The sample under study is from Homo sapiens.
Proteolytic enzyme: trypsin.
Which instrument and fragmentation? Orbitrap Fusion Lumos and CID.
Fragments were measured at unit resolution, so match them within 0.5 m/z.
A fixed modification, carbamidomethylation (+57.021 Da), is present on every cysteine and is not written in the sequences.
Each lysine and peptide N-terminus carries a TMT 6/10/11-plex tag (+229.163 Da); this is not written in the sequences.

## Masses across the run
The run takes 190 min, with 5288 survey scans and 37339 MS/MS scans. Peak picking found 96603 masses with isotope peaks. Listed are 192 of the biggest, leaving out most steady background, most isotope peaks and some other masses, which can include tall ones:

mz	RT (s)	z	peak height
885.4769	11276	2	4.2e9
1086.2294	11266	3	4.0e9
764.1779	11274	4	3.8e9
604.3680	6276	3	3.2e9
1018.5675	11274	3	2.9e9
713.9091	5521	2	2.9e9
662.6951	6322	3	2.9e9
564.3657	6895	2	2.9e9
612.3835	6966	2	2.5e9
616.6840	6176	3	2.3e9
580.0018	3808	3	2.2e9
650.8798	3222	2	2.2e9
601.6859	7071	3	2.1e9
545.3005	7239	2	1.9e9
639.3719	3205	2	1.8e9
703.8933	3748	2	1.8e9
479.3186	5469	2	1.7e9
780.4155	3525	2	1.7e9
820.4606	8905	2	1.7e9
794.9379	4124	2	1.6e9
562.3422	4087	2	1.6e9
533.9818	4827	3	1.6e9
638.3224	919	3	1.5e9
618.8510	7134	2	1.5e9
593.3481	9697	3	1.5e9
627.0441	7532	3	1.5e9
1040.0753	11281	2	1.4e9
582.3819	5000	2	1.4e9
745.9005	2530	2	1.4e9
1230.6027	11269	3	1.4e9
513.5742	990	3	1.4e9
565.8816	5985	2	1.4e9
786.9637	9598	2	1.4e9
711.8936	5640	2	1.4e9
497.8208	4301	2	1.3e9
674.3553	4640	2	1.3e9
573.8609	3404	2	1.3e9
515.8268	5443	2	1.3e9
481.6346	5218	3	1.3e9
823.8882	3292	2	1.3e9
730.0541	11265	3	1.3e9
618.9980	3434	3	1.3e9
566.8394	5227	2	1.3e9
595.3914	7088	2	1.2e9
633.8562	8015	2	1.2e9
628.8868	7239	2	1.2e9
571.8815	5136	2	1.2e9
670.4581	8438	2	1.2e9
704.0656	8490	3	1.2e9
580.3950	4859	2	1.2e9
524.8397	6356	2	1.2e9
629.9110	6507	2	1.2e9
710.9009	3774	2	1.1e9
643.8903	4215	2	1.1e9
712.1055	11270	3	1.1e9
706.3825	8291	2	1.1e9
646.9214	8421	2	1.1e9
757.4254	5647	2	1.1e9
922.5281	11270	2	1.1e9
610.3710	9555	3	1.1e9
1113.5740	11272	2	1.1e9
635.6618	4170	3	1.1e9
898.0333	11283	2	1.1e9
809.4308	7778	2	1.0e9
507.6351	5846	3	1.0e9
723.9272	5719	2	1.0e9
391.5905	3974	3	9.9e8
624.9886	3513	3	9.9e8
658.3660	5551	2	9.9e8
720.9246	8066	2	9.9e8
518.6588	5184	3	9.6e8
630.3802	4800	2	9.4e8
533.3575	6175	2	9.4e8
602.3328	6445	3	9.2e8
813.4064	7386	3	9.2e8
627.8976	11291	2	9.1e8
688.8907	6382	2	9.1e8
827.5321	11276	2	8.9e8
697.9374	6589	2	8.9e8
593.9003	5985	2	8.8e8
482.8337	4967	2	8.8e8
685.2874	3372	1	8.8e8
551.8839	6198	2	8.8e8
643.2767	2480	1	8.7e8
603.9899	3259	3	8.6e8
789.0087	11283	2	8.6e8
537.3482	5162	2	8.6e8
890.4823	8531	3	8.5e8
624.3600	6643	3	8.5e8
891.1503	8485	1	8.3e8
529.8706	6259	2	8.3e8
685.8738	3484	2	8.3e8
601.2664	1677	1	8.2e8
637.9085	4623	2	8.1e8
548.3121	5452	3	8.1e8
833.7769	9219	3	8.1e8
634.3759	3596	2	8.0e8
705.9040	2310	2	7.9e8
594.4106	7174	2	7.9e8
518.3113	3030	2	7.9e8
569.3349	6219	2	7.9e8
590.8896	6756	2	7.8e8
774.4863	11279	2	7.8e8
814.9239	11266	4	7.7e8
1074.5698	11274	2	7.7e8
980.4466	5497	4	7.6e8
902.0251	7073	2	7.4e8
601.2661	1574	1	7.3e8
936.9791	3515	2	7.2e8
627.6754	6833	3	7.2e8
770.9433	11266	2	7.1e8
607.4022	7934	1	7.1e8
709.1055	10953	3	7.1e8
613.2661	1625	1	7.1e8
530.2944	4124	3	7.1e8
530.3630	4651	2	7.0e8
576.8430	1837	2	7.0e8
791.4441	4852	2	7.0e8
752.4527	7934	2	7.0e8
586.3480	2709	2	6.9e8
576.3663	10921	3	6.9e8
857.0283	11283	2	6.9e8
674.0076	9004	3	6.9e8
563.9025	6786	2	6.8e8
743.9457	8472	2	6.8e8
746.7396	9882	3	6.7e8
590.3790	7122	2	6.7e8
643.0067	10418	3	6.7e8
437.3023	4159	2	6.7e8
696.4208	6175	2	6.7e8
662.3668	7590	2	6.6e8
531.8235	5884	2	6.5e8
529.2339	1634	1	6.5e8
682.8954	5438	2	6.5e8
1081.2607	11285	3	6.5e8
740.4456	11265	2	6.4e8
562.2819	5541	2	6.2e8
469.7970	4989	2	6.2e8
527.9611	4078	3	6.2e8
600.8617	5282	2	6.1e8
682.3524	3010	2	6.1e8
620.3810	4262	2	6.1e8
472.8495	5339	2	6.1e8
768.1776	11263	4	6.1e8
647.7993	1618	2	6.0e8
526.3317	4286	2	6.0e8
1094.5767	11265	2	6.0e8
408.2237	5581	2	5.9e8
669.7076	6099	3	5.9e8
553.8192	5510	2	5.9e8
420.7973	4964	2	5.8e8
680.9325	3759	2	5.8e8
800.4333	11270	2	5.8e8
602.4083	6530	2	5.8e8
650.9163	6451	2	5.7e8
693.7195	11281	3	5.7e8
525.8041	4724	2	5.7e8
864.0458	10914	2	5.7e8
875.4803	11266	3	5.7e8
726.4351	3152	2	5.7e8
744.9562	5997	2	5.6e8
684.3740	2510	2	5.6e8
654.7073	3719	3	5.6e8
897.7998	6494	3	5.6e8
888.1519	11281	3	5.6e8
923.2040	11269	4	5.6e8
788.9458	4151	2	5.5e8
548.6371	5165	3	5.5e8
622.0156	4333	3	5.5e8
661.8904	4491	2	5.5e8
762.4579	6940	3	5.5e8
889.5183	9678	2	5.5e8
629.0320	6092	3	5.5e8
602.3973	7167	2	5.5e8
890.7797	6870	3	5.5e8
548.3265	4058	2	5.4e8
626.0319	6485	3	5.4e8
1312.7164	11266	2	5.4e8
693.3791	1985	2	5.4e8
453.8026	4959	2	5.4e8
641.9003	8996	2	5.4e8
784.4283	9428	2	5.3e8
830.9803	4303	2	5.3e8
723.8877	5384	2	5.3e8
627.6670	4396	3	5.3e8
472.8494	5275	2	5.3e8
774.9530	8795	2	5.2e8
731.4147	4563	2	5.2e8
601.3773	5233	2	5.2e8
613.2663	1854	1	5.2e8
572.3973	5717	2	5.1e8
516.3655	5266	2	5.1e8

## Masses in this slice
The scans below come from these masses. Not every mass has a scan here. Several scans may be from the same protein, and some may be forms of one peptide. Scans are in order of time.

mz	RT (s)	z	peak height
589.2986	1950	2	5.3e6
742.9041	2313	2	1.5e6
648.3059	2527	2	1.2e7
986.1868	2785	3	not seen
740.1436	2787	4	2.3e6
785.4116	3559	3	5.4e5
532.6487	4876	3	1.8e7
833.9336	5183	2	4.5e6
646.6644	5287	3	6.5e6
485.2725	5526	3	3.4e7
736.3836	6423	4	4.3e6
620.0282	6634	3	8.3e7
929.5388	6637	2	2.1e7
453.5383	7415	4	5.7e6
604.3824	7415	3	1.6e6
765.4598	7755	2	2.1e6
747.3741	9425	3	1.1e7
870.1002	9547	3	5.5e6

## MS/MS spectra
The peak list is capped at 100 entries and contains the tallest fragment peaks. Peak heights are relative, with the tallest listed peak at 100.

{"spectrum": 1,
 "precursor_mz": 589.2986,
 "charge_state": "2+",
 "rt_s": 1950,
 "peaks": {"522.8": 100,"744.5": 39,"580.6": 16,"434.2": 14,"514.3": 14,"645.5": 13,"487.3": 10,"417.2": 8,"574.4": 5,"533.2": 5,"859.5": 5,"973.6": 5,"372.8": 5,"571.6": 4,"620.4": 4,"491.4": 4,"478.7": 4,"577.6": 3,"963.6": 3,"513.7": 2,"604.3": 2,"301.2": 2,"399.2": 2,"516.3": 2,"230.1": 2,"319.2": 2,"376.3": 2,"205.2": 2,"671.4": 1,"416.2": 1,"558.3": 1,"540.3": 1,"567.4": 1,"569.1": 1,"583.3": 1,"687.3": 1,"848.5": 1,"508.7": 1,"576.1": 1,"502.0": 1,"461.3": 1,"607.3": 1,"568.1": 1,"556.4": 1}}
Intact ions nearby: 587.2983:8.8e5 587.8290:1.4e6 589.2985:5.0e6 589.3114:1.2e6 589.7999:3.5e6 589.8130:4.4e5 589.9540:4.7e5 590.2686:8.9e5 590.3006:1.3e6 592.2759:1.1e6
First choice: SGSLAVDNAD
Est. probability: 99%
Protein: Glycogen debranching enzyme (AGL, P35573)
What each peak is: 205.2 y_2+, 319.2 y_3+, 434.2 y_4+, 533.2 y_5+, 604.3 y_6+, 574.4 b_4+, 645.5 b_5+, 744.5 b_6+, 859.5 b_7+, 973.6 b_8+, 301.2 y_3-H2O+, 417.2 y_4-NH3+, 580.6 precursor-H2O++

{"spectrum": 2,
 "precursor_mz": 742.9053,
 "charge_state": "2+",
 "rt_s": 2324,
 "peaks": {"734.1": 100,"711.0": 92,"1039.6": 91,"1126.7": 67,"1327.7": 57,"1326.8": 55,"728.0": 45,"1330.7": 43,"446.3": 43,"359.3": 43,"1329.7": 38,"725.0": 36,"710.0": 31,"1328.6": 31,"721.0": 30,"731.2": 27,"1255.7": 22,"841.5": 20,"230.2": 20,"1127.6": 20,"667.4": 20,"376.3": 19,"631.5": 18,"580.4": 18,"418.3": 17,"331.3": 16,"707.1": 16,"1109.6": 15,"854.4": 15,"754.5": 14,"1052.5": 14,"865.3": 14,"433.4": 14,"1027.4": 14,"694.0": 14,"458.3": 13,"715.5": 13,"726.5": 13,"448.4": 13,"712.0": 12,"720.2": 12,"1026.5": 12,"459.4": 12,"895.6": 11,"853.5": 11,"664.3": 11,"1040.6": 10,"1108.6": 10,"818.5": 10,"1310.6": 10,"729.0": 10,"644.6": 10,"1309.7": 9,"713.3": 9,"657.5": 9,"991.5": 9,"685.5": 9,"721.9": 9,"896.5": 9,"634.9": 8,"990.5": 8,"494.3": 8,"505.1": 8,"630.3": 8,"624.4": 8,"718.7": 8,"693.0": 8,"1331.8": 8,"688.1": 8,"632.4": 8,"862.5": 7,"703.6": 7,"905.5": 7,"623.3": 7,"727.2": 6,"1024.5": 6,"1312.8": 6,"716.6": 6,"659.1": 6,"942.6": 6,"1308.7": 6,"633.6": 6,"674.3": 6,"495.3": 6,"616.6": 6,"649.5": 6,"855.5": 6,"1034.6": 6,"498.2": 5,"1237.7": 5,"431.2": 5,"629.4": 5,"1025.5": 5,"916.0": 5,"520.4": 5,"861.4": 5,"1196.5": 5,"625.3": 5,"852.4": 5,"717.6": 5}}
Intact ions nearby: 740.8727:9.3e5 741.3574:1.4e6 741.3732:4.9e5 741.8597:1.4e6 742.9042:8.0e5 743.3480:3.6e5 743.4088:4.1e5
First choice: ESPTSSSFGK
Est. probability: 99%
Protein: Zinc finger protein 318 (ZNF318, Q5VUA4)
What each peak is: 376.3 y_1+, 433.4 y_2+, 580.4 y_3+, 667.4 y_4+, 754.5 y_5+, 841.5 y_6+, 942.6 y_7+, 1039.6 y_8+, 520.4 y_8++, 1126.7 y_9+, 359.3 b_1+, 446.3 b_2+, 818.5 b_6+, 905.5 b_7+, 1052.5 b_8+, 1109.6 b_9+, 649.5 y_4-H2O+, 1034.6 b_8-H2O+, 331.3 a_1+, 418.3 a_2+, 1024.5 a_8+, 734.1 precursor-H2O++, 1040.6 y_8+ M+1, 1127.6 y_9+ M+1

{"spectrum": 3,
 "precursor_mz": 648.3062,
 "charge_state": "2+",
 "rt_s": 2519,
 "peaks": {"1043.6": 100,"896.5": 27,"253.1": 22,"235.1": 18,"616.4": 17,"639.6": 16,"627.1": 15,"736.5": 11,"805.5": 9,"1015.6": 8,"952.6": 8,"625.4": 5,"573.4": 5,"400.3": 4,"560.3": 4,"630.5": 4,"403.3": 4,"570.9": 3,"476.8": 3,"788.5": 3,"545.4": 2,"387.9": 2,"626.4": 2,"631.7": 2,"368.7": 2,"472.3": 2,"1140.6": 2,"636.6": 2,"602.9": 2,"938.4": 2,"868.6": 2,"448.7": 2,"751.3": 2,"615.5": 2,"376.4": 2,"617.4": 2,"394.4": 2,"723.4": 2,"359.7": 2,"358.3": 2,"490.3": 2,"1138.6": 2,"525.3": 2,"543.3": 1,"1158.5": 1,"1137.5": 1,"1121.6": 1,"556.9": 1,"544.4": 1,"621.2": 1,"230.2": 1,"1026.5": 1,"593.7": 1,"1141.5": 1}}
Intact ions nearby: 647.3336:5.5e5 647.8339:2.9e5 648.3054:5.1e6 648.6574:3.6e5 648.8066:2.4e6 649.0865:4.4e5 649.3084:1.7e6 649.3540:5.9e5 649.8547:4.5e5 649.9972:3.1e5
First choice: QNTYCFPH
Est. probability: 99%
Protein: GTPase-activating protein and VPS9 domain-containing protein 1 (GAPVD1, Q14C86)
What each peak is: 253.1 y_2+, 400.3 y_3+, 560.3 y_4+, 938.4 y_7+, 472.3 b_2+, 573.4 b_3+, 736.5 b_4+, 896.5 b_5+, 1043.6 b_6+, 1140.6 b_7+, 235.1 y_2-H2O+, 545.4 a_3+, 868.6 a_5+, 1015.6 a_6+, 639.6 precursor-H2O++, 1141.5 b_7+ M+1

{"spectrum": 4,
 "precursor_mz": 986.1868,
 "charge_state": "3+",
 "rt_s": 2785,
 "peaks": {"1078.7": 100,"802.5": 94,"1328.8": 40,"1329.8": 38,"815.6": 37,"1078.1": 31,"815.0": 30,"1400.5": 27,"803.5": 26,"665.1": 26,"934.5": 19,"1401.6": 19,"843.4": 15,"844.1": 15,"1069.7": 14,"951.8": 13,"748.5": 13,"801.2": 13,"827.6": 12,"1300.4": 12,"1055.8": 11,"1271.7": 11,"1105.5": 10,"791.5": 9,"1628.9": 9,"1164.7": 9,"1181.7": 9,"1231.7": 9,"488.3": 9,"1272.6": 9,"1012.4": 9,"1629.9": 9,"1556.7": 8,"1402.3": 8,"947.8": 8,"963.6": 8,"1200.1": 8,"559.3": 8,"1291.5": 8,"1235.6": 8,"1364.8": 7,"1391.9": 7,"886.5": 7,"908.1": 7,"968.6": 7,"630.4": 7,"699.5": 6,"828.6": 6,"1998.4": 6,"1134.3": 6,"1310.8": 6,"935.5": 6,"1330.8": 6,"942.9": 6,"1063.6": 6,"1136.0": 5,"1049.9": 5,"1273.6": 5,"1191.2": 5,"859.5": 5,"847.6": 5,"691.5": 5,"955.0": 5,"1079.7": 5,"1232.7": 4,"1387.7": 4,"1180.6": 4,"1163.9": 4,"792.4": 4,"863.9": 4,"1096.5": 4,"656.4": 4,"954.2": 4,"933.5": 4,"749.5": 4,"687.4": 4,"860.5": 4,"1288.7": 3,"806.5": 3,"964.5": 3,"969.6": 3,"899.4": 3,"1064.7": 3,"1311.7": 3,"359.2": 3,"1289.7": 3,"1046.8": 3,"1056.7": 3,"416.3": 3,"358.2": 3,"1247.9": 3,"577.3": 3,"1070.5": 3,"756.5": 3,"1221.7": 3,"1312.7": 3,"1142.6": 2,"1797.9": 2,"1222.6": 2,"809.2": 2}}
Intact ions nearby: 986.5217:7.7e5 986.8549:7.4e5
First choice: EEAAGDGPVSEKPPAESVGNGGSK
Est. probability: 99%
Protein: OTU domain-containing protein 7B (OTUD7B, Q6GQQ9)
What each peak is: 577.3 y_4+, 691.5 y_5+, 748.5 y_6+, 847.6 y_7+, 934.5 y_8+, 1063.6 y_9+, 1231.7 y_11+, 1328.8 y_12+, 665.1 y_12++, 843.4 y_13++, 908.1 y_14++, 951.8 y_15++, 1049.9 y_17++, 1078.1 y_18++, 1136.0 y_19++, 359.2 b_1+, 488.3 b_2+, 630.4 b_4+, 687.4 b_5+, 802.5 b_6+, 859.5 b_7+, 1142.6 b_10+, 1271.7 b_11+, 1628.9 b_12+, 815.0 b_12++, 947.8 b_15++, 1012.4 b_16++, 1105.5 b_18++, 1247.9 b_22++, 1181.7 b_20-H2O++, 1055.8 b_17++ or b_9+, 749.5 y_6+ M+1, 803.5 b_6+ M+1, 935.5 y_8+ M+1, 1064.7 y_9+ M+1, 1232.7 y_11+ M+1, 1272.6 b_11+ M+1, 1329.8 y_12+ M+1, 1629.9 b_12+ M+1

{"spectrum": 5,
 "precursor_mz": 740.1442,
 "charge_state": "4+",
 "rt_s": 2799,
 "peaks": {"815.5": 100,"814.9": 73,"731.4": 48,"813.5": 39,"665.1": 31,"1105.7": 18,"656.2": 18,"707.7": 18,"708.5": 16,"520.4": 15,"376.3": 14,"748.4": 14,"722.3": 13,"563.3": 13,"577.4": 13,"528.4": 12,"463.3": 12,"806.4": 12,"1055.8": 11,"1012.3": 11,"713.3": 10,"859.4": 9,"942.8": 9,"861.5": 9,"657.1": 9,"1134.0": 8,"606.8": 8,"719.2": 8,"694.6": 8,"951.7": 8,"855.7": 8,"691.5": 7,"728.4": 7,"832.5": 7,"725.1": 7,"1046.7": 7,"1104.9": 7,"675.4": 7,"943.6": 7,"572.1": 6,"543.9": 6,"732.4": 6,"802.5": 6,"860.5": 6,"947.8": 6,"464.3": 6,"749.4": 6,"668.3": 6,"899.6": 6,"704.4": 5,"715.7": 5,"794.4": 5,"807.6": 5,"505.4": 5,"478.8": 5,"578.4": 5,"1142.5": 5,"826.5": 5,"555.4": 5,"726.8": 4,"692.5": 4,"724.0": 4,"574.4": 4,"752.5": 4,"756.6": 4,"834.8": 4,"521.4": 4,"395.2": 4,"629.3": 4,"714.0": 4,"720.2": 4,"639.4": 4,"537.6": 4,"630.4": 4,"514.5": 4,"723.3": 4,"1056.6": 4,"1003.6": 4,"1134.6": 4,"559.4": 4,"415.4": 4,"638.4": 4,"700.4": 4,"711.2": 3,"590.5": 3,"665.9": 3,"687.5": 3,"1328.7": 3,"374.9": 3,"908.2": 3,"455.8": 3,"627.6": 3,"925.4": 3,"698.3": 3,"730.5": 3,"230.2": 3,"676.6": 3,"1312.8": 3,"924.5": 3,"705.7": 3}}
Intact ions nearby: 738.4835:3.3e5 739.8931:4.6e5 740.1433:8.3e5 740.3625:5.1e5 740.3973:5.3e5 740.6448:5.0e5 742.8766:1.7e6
First choice: EEAAGDGPVSEKPPAESVGNGGSK with an M+1 precursor
Est. probability: 99%
Protein: OTU domain-containing protein 7B (OTUD7B, Q6GQQ9)
What each peak is: 376.3 y_1+, 463.3 y_2+, 520.4 y_3+, 577.4 y_4+, 691.5 y_5+, 748.4 y_6+, 1134.6 y_10+, 1328.7 y_12+, 665.1 y_12++, 908.2 y_14++, 951.7 y_15++, 719.2 y_18+++, 687.5 b_5+, 802.5 b_6+, 859.4 b_7+, 528.4 b_9++, 1142.5 b_10+, 814.9 b_12++, 1012.3 b_16++, 1055.8 b_17++, 1134.0 b_19++, 730.5 y_6-H2O+, 731.4 y_6-NH3+, 521.4 y_3+ M+1, 578.4 y_4+ M+1, 732.4 y_6-NH3+ M+1, 749.4 y_6+ M+1, 860.5 b_7+ M+1

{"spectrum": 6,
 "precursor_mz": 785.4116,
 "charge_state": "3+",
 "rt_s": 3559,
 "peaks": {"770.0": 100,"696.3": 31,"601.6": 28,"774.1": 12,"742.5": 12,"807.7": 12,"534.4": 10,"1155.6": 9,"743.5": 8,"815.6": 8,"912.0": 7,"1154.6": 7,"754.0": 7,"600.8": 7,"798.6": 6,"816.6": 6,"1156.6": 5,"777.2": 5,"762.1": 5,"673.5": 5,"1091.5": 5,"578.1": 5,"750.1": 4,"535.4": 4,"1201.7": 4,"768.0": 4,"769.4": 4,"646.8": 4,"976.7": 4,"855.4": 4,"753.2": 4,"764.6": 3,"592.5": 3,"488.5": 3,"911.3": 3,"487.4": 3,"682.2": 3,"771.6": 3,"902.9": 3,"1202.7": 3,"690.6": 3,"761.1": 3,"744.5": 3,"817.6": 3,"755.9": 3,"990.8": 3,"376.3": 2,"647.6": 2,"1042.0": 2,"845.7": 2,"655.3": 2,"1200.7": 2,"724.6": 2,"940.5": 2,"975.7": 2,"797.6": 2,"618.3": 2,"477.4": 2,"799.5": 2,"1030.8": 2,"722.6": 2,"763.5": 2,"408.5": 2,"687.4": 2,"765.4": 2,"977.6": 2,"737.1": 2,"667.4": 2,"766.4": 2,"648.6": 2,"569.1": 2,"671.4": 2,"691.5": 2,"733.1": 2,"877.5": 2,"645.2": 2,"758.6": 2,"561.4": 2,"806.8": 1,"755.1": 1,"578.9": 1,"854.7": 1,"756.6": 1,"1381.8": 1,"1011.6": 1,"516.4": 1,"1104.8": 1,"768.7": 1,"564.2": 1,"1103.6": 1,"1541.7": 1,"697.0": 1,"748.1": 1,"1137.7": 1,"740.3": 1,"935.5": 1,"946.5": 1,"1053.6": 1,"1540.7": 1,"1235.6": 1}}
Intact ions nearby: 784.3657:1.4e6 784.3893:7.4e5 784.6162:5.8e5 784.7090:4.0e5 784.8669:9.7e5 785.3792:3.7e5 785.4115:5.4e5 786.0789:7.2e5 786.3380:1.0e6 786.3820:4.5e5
First choice: GAEPSAPGGGGSPGACPALGTK
Est. probability: 90%
Protein: Reticulon-3 (RTN3, O95197)
What each peak is: 376.3 y_1+, 477.4 y_2+, 534.4 y_3+, 815.6 y_6+, 975.7 y_7+, 1200.7 y_10+, 487.4 b_3+, 742.5 b_6+, 1154.6 b_12+, 690.6 b_15++, 770.0 b_16++, 797.6 y_6-H2O+, 535.4 y_3+ M+1

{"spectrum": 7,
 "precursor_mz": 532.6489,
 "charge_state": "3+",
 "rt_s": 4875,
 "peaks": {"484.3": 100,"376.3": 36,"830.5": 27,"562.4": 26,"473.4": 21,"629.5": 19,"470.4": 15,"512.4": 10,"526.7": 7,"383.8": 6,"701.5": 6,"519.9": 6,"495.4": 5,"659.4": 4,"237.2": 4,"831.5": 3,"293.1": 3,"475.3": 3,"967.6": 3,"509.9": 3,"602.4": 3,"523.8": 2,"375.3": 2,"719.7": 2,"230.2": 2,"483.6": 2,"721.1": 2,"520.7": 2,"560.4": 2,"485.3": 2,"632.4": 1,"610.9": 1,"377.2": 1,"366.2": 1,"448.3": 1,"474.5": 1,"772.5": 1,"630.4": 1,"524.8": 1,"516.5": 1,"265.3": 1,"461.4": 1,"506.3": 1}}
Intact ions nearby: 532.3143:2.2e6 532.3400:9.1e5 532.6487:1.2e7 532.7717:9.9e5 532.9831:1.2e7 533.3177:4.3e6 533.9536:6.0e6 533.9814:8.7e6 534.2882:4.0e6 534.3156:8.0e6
First choice: WSVVEHVGPK
Est. probability: 99%
Protein: Zinc finger protein 318 (ZNF318, Q5VUA4)
What each peak is: 376.3 y_1+, 473.4 y_2+, 237.2 y_2++, 629.5 y_4+, 383.8 y_5++, 602.4 b_3+, 701.5 b_4+, 830.5 b_5+, 967.6 b_6+, 484.3 b_6++, 562.4 b_8++, 512.4 y_3-H2O+, 526.7 precursor-H2O+++, 377.2 y_1+ M+1, 474.5 y_2+ M+1, 630.4 y_4+ M+1, 831.5 b_5+ M+1

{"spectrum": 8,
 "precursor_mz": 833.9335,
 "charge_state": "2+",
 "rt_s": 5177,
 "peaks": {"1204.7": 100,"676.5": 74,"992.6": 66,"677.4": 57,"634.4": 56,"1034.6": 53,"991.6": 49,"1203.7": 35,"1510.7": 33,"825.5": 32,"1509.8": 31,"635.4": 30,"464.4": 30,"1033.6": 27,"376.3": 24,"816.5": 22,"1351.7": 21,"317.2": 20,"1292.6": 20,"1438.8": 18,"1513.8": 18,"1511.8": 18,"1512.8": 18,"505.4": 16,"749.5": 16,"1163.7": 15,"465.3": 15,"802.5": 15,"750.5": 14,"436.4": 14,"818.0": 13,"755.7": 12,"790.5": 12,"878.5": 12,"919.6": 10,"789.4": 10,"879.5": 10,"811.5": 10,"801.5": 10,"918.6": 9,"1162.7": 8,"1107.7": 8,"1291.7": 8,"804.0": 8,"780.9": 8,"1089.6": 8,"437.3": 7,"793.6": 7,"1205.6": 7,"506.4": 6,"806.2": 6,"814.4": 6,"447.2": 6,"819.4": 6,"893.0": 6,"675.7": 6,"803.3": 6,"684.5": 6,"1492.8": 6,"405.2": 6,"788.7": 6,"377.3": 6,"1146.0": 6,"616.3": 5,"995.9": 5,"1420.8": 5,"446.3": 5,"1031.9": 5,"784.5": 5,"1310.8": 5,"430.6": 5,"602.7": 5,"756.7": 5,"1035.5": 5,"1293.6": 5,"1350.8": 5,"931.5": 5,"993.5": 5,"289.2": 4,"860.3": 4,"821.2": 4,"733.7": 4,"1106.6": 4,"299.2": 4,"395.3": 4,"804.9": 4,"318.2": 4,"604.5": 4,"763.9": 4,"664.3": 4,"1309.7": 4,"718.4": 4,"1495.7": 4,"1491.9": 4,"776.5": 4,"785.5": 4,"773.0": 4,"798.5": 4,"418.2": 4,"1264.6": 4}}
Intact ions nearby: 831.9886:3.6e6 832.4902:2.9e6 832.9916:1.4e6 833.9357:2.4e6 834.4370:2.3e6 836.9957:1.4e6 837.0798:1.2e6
First choice: SFPDIEDEEK
Est. probability: 99%
Protein: Zinc finger protein 318 (ZNF318, Q5VUA4)
What each peak is: 376.3 y_1+, 505.4 y_2+, 634.4 y_3+, 749.5 y_4+, 878.5 y_5+, 991.6 y_6+, 1106.6 y_7+, 1203.7 y_8+, 1350.8 y_9+, 317.2 b_1+, 464.4 b_2+, 676.5 b_4+, 789.4 b_5+, 918.6 b_6+, 1033.6 b_7+, 1162.7 b_8+, 1291.7 b_9+, 616.3 y_3-H2O+, 1089.6 y_7-NH3+, 446.3 b_2-H2O+, 289.2 a_1+, 436.4 a_2+, 377.3 y_1+ M+1, 506.4 y_2+ M+1, 635.4 y_3+ M+1

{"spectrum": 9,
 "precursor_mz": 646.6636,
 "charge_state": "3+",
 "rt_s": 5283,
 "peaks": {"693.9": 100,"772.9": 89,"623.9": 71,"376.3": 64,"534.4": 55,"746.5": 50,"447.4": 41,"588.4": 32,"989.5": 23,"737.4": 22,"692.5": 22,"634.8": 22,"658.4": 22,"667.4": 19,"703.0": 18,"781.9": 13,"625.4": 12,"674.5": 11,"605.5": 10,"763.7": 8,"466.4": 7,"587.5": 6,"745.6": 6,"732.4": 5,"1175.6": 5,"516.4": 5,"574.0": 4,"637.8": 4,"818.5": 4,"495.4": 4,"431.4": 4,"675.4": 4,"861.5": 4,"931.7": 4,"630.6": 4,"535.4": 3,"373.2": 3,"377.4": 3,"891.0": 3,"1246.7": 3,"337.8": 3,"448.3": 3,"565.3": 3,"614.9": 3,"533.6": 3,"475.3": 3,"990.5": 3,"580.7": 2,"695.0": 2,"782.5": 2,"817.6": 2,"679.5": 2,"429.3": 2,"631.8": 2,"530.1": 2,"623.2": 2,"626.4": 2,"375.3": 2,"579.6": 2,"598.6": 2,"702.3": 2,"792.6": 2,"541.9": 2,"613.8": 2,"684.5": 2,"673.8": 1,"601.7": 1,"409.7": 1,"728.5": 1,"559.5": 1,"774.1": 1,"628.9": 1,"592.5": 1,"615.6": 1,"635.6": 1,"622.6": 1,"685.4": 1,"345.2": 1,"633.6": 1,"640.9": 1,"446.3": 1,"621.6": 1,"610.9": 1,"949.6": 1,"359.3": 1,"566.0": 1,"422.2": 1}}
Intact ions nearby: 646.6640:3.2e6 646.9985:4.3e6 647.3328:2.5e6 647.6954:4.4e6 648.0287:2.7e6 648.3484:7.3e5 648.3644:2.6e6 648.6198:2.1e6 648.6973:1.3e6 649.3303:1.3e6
First choice: QSDDWQWASASAK
Est. probability: 99%
Protein: HAUS augmin-like complex subunit 7 (HAUS7, Q99871)
What each peak is: 376.3 y_1+, 447.4 y_2+, 534.4 y_3+, 605.5 y_4+, 692.5 y_5+, 949.6 y_7+, 475.3 y_7++, 861.5 b_5+, 989.5 b_6+, 495.4 b_6++, 1175.6 b_7+, 588.4 b_7++, 1246.7 b_8+, 623.9 b_8++, 667.4 b_9++, 703.0 b_10++, 746.5 b_11++, 516.4 y_3-H2O+, 587.5 y_4-H2O+, 674.5 y_5-H2O+, 466.4 y_7-H2O++, 614.9 b_8-H2O++, 693.9 b_10-H2O++, 737.4 b_11-H2O++, 772.9 b_12-H2O++, 658.4 b_9-H2O++ or b_4-NH3+, 781.9 b_12++ or y_12-H2O++, 377.4 y_1+ M+1, 448.3 y_2+ M+1, 535.4 y_3+ M+1, 990.5 b_6+ M+1

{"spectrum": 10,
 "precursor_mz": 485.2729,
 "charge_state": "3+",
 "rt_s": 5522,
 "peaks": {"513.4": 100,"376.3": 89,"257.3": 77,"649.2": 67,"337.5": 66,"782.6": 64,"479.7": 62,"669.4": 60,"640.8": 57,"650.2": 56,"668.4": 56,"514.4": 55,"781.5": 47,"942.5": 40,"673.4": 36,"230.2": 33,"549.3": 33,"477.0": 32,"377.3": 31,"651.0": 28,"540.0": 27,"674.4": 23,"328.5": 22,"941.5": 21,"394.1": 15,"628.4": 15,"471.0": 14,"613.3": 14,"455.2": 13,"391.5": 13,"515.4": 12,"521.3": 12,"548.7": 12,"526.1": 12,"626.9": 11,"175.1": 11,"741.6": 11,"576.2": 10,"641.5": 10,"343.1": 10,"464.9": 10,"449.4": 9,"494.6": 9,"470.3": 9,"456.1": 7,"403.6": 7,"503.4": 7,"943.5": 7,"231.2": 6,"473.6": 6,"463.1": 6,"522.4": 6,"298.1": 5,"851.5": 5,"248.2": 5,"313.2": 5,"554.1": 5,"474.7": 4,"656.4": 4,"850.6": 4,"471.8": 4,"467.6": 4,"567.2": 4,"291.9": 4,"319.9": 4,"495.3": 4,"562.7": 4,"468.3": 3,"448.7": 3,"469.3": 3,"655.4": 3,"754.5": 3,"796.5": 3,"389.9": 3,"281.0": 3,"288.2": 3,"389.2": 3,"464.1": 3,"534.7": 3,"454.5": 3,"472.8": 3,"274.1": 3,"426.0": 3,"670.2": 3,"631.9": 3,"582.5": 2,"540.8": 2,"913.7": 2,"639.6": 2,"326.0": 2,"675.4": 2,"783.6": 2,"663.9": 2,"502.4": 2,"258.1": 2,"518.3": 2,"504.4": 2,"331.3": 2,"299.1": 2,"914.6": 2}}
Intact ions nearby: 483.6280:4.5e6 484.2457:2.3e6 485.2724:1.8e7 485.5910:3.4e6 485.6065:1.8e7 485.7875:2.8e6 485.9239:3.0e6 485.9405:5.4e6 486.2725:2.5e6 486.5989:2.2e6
First choice: FGSFLCHK
Est. probability: 99%
Protein: Zinc finger protein 318 (ZNF318, Q5VUA4)
What each peak is: 376.3 y_1+, 513.4 y_2+, 257.3 y_2++, 673.4 y_3+, 337.5 y_3++, 394.1 y_4++, 521.3 b_3+, 668.4 b_4+, 781.5 b_5+, 391.5 b_5++, 941.5 b_6+, 540.0 b_7++, 655.4 y_3-H2O+, 656.4 y_3-NH3+, 503.4 b_3-H2O+, 479.7 precursor-H2O+++, 504.4 b_3-H2O+ M+1, 522.4 b_3+ M+1

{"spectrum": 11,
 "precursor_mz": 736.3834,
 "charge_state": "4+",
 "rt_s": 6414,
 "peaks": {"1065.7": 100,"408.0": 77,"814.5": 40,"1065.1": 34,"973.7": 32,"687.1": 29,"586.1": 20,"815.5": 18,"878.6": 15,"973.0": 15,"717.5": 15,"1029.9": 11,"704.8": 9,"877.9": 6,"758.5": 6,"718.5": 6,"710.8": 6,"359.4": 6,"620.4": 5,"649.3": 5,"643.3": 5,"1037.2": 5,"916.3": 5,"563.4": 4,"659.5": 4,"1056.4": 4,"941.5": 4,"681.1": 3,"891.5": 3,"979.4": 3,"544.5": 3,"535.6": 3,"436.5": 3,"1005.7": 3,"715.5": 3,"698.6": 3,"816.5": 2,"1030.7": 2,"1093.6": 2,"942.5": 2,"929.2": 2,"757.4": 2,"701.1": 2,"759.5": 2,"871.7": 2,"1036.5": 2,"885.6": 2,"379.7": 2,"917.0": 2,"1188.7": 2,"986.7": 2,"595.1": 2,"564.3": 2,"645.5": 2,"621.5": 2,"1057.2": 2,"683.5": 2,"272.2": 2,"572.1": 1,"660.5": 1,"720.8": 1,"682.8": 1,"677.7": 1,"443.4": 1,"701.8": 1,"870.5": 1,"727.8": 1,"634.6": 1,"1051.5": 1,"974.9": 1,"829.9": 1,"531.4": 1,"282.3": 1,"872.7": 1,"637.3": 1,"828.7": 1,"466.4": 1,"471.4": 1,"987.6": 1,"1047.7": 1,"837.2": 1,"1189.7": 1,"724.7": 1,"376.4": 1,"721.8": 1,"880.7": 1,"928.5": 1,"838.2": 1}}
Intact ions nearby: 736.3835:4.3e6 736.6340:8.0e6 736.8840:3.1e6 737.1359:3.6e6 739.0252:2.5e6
First choice: PGFQVLDTTPYSHSANLAPPGPGHPR
Est. probability: 99%
Protein: DENN domain-containing protein 4B (DENND4B, O75064)
What each peak is: 563.4 y_5+, 620.4 y_6+, 717.5 y_7+, 359.4 y_7++, 814.5 y_8+, 408.0 y_8++, 704.8 y_14++, 877.9 y_17++, 586.1 y_17+++, 659.5 b_4+, 758.5 b_5+, 916.3 b_15++, 973.0 b_16++, 1029.9 b_17++, 1065.1 b_18++, 564.3 y_5+ M+1, 621.5 y_6+ M+1, 660.5 b_4+ M+1, 718.5 y_7+ M+1, 759.5 b_5+ M+1, 815.5 y_8+ M+1

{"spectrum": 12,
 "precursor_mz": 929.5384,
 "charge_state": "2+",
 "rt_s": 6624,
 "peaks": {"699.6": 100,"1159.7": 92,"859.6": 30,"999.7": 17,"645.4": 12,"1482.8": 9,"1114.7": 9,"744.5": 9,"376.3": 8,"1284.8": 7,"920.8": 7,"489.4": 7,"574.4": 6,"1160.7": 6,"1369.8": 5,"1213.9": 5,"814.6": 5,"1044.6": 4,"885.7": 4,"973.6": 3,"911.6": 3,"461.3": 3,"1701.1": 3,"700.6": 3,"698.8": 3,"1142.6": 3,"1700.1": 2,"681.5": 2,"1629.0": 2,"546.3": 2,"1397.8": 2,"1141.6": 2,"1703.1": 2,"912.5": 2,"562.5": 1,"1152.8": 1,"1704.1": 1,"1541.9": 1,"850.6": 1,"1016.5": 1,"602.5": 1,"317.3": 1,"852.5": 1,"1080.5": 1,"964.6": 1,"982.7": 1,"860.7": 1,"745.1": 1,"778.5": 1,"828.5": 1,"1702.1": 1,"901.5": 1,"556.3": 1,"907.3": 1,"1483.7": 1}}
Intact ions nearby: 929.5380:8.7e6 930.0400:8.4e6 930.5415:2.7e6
Compared with scan 1, the neutral mass is about 680.48 Da heavier. The peaks in common include scan 1's b_4+, b_5+, b_6+, b_7+ and b_8+. Shifted by that mass: that scan's y_2+ to 885.7 (y_6+ here), y_3+ to 999.7 (y_7+ here), y_4+ to 1114.7 (y_8+ here), y_5+ to 1213.9 (y_9+ here), y_6+ to 1284.8 (y_10+ here).
First choice: SGSLAVDNADPILK
Est. probability: 99%
Protein: Glycogen debranching enzyme (AGL, P35573)
What each peak is: 376.3 y_1+, 489.4 y_2+, 602.5 y_3+, 699.6 y_4+, 814.6 y_5+, 885.7 y_6+, 999.7 y_7+, 1114.7 y_8+, 1213.9 y_9+, 1284.8 y_10+, 317.3 b_1+, 461.3 b_3+, 574.4 b_4+, 645.4 b_5+, 744.5 b_6+, 859.6 b_7+, 973.6 b_8+, 1044.6 b_9+, 1159.7 b_10+, 1369.8 b_12+, 1482.8 b_13+, 681.5 y_4-H2O+, 1141.6 b_10-H2O+, 1142.6 b_10-NH3+, 920.8 precursor-H2O++, 700.6 y_4+ M+1, 860.7 b_7+ M+1, 1160.7 b_10+ M+1, 1483.7 b_13+ M+1

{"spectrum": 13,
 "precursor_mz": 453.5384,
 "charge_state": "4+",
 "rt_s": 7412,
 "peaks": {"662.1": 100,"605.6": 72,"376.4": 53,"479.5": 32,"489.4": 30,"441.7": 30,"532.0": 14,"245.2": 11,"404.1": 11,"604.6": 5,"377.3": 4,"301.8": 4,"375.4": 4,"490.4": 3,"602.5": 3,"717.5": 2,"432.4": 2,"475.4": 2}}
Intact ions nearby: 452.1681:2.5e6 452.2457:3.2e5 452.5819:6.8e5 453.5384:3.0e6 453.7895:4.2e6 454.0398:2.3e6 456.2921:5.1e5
First choice: HSRPEIIFLLK
Est. probability: 99%
Protein: Sister chromatid cohesion protein DCC1 (DSCC1, Q9BVC3)
What each peak is: 376.4 y_1+, 489.4 y_2+, 245.2 y_2++, 602.5 y_3+, 301.8 y_3++, 375.4 y_4++, 532.0 b_7++, 605.6 b_8++, 404.1 b_8+++, 662.1 b_9++, 441.7 b_9+++, 479.5 b_10+++, 377.3 y_1+ M+1, 490.4 y_2+ M+1

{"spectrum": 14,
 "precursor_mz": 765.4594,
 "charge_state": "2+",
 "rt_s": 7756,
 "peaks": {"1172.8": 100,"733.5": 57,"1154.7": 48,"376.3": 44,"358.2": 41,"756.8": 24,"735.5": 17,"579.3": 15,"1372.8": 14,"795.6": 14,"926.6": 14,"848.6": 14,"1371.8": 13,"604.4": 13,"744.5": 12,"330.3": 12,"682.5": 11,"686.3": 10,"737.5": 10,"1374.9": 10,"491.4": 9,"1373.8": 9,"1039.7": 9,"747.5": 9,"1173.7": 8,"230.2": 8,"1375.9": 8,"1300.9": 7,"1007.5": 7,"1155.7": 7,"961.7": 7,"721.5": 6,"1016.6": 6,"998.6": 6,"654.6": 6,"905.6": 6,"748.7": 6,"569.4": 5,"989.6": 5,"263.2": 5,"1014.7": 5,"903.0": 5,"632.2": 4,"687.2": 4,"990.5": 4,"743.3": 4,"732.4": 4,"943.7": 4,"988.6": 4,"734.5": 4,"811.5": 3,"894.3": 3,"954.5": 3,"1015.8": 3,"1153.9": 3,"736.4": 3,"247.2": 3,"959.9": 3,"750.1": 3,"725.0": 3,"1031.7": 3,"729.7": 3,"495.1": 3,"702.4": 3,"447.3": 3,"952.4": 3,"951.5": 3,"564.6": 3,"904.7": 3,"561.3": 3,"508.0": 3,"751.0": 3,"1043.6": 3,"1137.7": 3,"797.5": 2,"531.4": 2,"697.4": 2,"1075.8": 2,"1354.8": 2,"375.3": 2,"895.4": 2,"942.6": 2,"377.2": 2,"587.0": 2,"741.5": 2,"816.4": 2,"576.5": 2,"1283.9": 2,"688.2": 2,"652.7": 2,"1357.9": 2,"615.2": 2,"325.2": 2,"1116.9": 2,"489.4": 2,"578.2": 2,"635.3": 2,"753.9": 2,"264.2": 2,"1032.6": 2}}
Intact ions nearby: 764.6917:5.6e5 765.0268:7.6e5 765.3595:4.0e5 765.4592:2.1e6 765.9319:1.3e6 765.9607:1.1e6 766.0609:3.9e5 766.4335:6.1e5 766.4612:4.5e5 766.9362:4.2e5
First choice: QPNLLMIDK
Est. probability: 99%
Protein: Zinc finger protein 318 (ZNF318, Q5VUA4)
What each peak is: 376.3 y_1+, 491.4 y_2+, 604.4 y_3+, 735.5 y_4+, 848.6 y_5+, 961.7 y_6+, 1075.8 y_7+, 1172.8 y_8+, 587.0 y_8++, 358.2 b_1+, 569.4 b_3+, 682.5 b_4+, 795.6 b_5+, 926.6 b_6+, 1039.7 b_7+, 1154.7 b_8+, 943.7 y_6-H2O+, 1137.7 b_8-NH3+, 330.3 a_1+, 756.8 precursor-H2O++, 377.2 y_1+ M+1, 736.4 y_4+ M+1, 1173.7 y_8+ M+1

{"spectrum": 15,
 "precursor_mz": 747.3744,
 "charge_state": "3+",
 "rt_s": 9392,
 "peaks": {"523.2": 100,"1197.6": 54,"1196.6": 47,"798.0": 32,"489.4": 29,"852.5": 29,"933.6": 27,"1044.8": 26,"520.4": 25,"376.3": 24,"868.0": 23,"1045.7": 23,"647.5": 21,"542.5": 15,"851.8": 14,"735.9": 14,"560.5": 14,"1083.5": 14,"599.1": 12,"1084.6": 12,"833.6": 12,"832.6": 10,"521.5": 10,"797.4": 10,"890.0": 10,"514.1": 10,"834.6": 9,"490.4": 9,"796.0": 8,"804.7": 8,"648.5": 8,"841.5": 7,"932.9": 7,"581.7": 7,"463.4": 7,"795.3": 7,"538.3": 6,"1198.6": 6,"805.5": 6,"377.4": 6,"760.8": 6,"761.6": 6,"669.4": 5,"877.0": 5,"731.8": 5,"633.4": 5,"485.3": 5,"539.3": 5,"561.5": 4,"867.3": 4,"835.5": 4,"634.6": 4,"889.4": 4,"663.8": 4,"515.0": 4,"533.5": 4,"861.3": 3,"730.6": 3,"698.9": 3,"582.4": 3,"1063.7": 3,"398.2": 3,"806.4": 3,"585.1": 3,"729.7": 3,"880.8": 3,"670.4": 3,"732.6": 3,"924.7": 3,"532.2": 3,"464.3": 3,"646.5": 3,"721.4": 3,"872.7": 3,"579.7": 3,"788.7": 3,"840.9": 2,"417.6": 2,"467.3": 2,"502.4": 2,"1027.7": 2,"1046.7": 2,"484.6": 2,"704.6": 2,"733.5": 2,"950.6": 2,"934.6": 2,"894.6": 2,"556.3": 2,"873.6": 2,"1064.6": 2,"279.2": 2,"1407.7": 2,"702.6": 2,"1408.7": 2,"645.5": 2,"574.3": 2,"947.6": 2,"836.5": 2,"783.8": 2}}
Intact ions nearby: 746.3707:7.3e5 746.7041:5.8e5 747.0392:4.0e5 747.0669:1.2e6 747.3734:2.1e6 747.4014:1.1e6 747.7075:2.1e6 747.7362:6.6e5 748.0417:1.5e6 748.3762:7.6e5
First choice: EDGGGCYDIPNWSALK
Est. probability: 99%
Protein: Glycogen debranching enzyme (AGL, P35573)
What each peak is: 376.3 y_1+, 489.4 y_2+, 560.5 y_3+, 647.5 y_4+, 833.6 y_5+, 947.6 y_6+, 1044.8 y_7+, 523.2 y_7++, 1083.5 b_8+, 1196.6 b_9+, 599.1 b_9++, 1407.7 b_11+, 797.4 b_12++, 542.5 y_3-H2O+ or b_8++, 377.4 y_1+ M+1, 490.4 y_2+ M+1, 561.5 y_3+ M+1, 648.5 y_4+ M+1, 1408.7 b_11+ M+1

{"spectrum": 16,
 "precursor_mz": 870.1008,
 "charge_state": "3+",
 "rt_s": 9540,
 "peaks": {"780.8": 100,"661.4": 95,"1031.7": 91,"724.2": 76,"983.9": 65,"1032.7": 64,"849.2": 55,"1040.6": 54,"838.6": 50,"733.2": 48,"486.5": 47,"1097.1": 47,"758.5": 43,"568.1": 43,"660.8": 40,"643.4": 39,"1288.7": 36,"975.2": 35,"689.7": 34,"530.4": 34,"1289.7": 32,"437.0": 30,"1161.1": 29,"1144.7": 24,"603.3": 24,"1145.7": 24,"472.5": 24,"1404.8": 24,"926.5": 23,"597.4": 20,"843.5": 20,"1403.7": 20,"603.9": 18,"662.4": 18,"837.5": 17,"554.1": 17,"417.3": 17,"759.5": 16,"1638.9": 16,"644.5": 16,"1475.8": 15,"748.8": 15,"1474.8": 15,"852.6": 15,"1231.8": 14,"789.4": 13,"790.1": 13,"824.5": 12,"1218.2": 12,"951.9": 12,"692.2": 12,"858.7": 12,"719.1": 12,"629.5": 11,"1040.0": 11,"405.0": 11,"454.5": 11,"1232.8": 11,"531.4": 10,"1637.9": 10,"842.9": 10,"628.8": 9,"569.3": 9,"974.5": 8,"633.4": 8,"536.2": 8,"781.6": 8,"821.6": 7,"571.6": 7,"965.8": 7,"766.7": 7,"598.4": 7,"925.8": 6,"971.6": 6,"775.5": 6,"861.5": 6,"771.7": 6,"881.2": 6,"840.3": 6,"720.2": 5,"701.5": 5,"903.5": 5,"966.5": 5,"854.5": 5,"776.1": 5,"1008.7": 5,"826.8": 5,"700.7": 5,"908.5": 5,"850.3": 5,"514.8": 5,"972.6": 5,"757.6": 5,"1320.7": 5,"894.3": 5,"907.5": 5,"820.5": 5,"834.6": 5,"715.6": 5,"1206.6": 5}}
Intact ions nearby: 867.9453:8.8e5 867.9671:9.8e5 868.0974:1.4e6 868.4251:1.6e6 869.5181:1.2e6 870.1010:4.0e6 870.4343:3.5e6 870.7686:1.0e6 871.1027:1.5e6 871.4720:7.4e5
First choice: M(+15.99)FHPNVYADGSICLDILQNR
Est. probability: 99%
Protein: Ubiquitin-conjugating enzyme E2 A (UBE2A, P49459) (or a close relative)
What each peak is: 417.3 y_3+, 530.4 y_4+, 643.4 y_5+, 1031.7 y_8+, 1144.7 y_9+, 1231.8 y_10+, 1288.7 y_11+, 1403.7 y_12+, 1474.8 y_13+, 1637.9 y_14+, 661.4 b_3+, 437.0 b_5++, 971.6 b_6+, 486.5 b_6++, 568.1 b_7++, 603.3 b_8++, 1320.7 b_9+, 660.8 b_9++, 689.7 b_10++, 733.2 b_11++, 789.4 b_12++, 983.9 b_15++, 1040.0 b_16++, 1161.1 b_18++, 633.4 a_3+, 758.5 y_6+ or b_4+, 531.4 y_4+ M+1, 644.5 y_5+ M+1, 662.4 b_3+ M+1, 1032.7 y_8+ M+1, 1232.8 y_10+ M+1, 1289.7 y_11+ M+1, 1475.8 y_13+ M+1

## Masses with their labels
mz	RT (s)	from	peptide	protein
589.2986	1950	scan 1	SGSLAVDNAD	AGL
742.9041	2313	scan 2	ESPTSSSFGK	ZNF318
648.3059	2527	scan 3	QNTYCFPH	GAPVD1
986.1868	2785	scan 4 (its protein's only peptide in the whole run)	EEAAGDGPVSEKPPAESVGNGGSK	OTUD7B (rests on one peptide)
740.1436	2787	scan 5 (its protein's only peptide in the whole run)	EEAAGDGPVSEKPPAESVGNGGSK with an M+1 precursor	OTUD7B (rests on one peptide)
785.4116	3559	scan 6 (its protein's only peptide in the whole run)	GAEPSAPGGGGSPGACPALGTK	RTN3 (rests on one peptide)
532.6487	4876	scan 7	WSVVEHVGPK	ZNF318
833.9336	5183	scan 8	SFPDIEDEEK	ZNF318
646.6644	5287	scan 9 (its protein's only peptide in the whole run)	QSDDWQWASASAK	HAUS7 (rests on one peptide)
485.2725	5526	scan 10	FGSFLCHK	ZNF318
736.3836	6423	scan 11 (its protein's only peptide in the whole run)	PGFQVLDTTPYSHSANLAPPGPGHPR	DENND4B (rests on one peptide)
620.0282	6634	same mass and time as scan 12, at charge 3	SGSLAVDNADPILK	AGL
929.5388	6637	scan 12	SGSLAVDNADPILK	AGL
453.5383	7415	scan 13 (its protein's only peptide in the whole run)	HSRPEIIFLLK	DSCC1 (rests on one peptide)
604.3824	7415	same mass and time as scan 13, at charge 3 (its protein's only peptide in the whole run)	HSRPEIIFLLK	DSCC1 (rests on one peptide)
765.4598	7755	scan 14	QPNLLMIDK	ZNF318
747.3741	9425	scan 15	EDGGGCYDIPNWSALK	AGL
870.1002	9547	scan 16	M(+15.99)FHPNVYADGSICLDILQNR	UBE2A (or a close relative)

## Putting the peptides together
- Scans 1, 12 and 15: 3 peptides of Glycogen debranching enzyme (AGL, P35573). These scans cover residues 876-889 and 917-932 of its 1532 residues.
- Scans 2, 7, 8, 10 and 14: 5 peptides of Zinc finger protein 318 (ZNF318, Q5VUA4). These scans cover residues 470-477, 527-536, 1266-1275, 1656-1665 and 1825-1833 of its 2279 residues.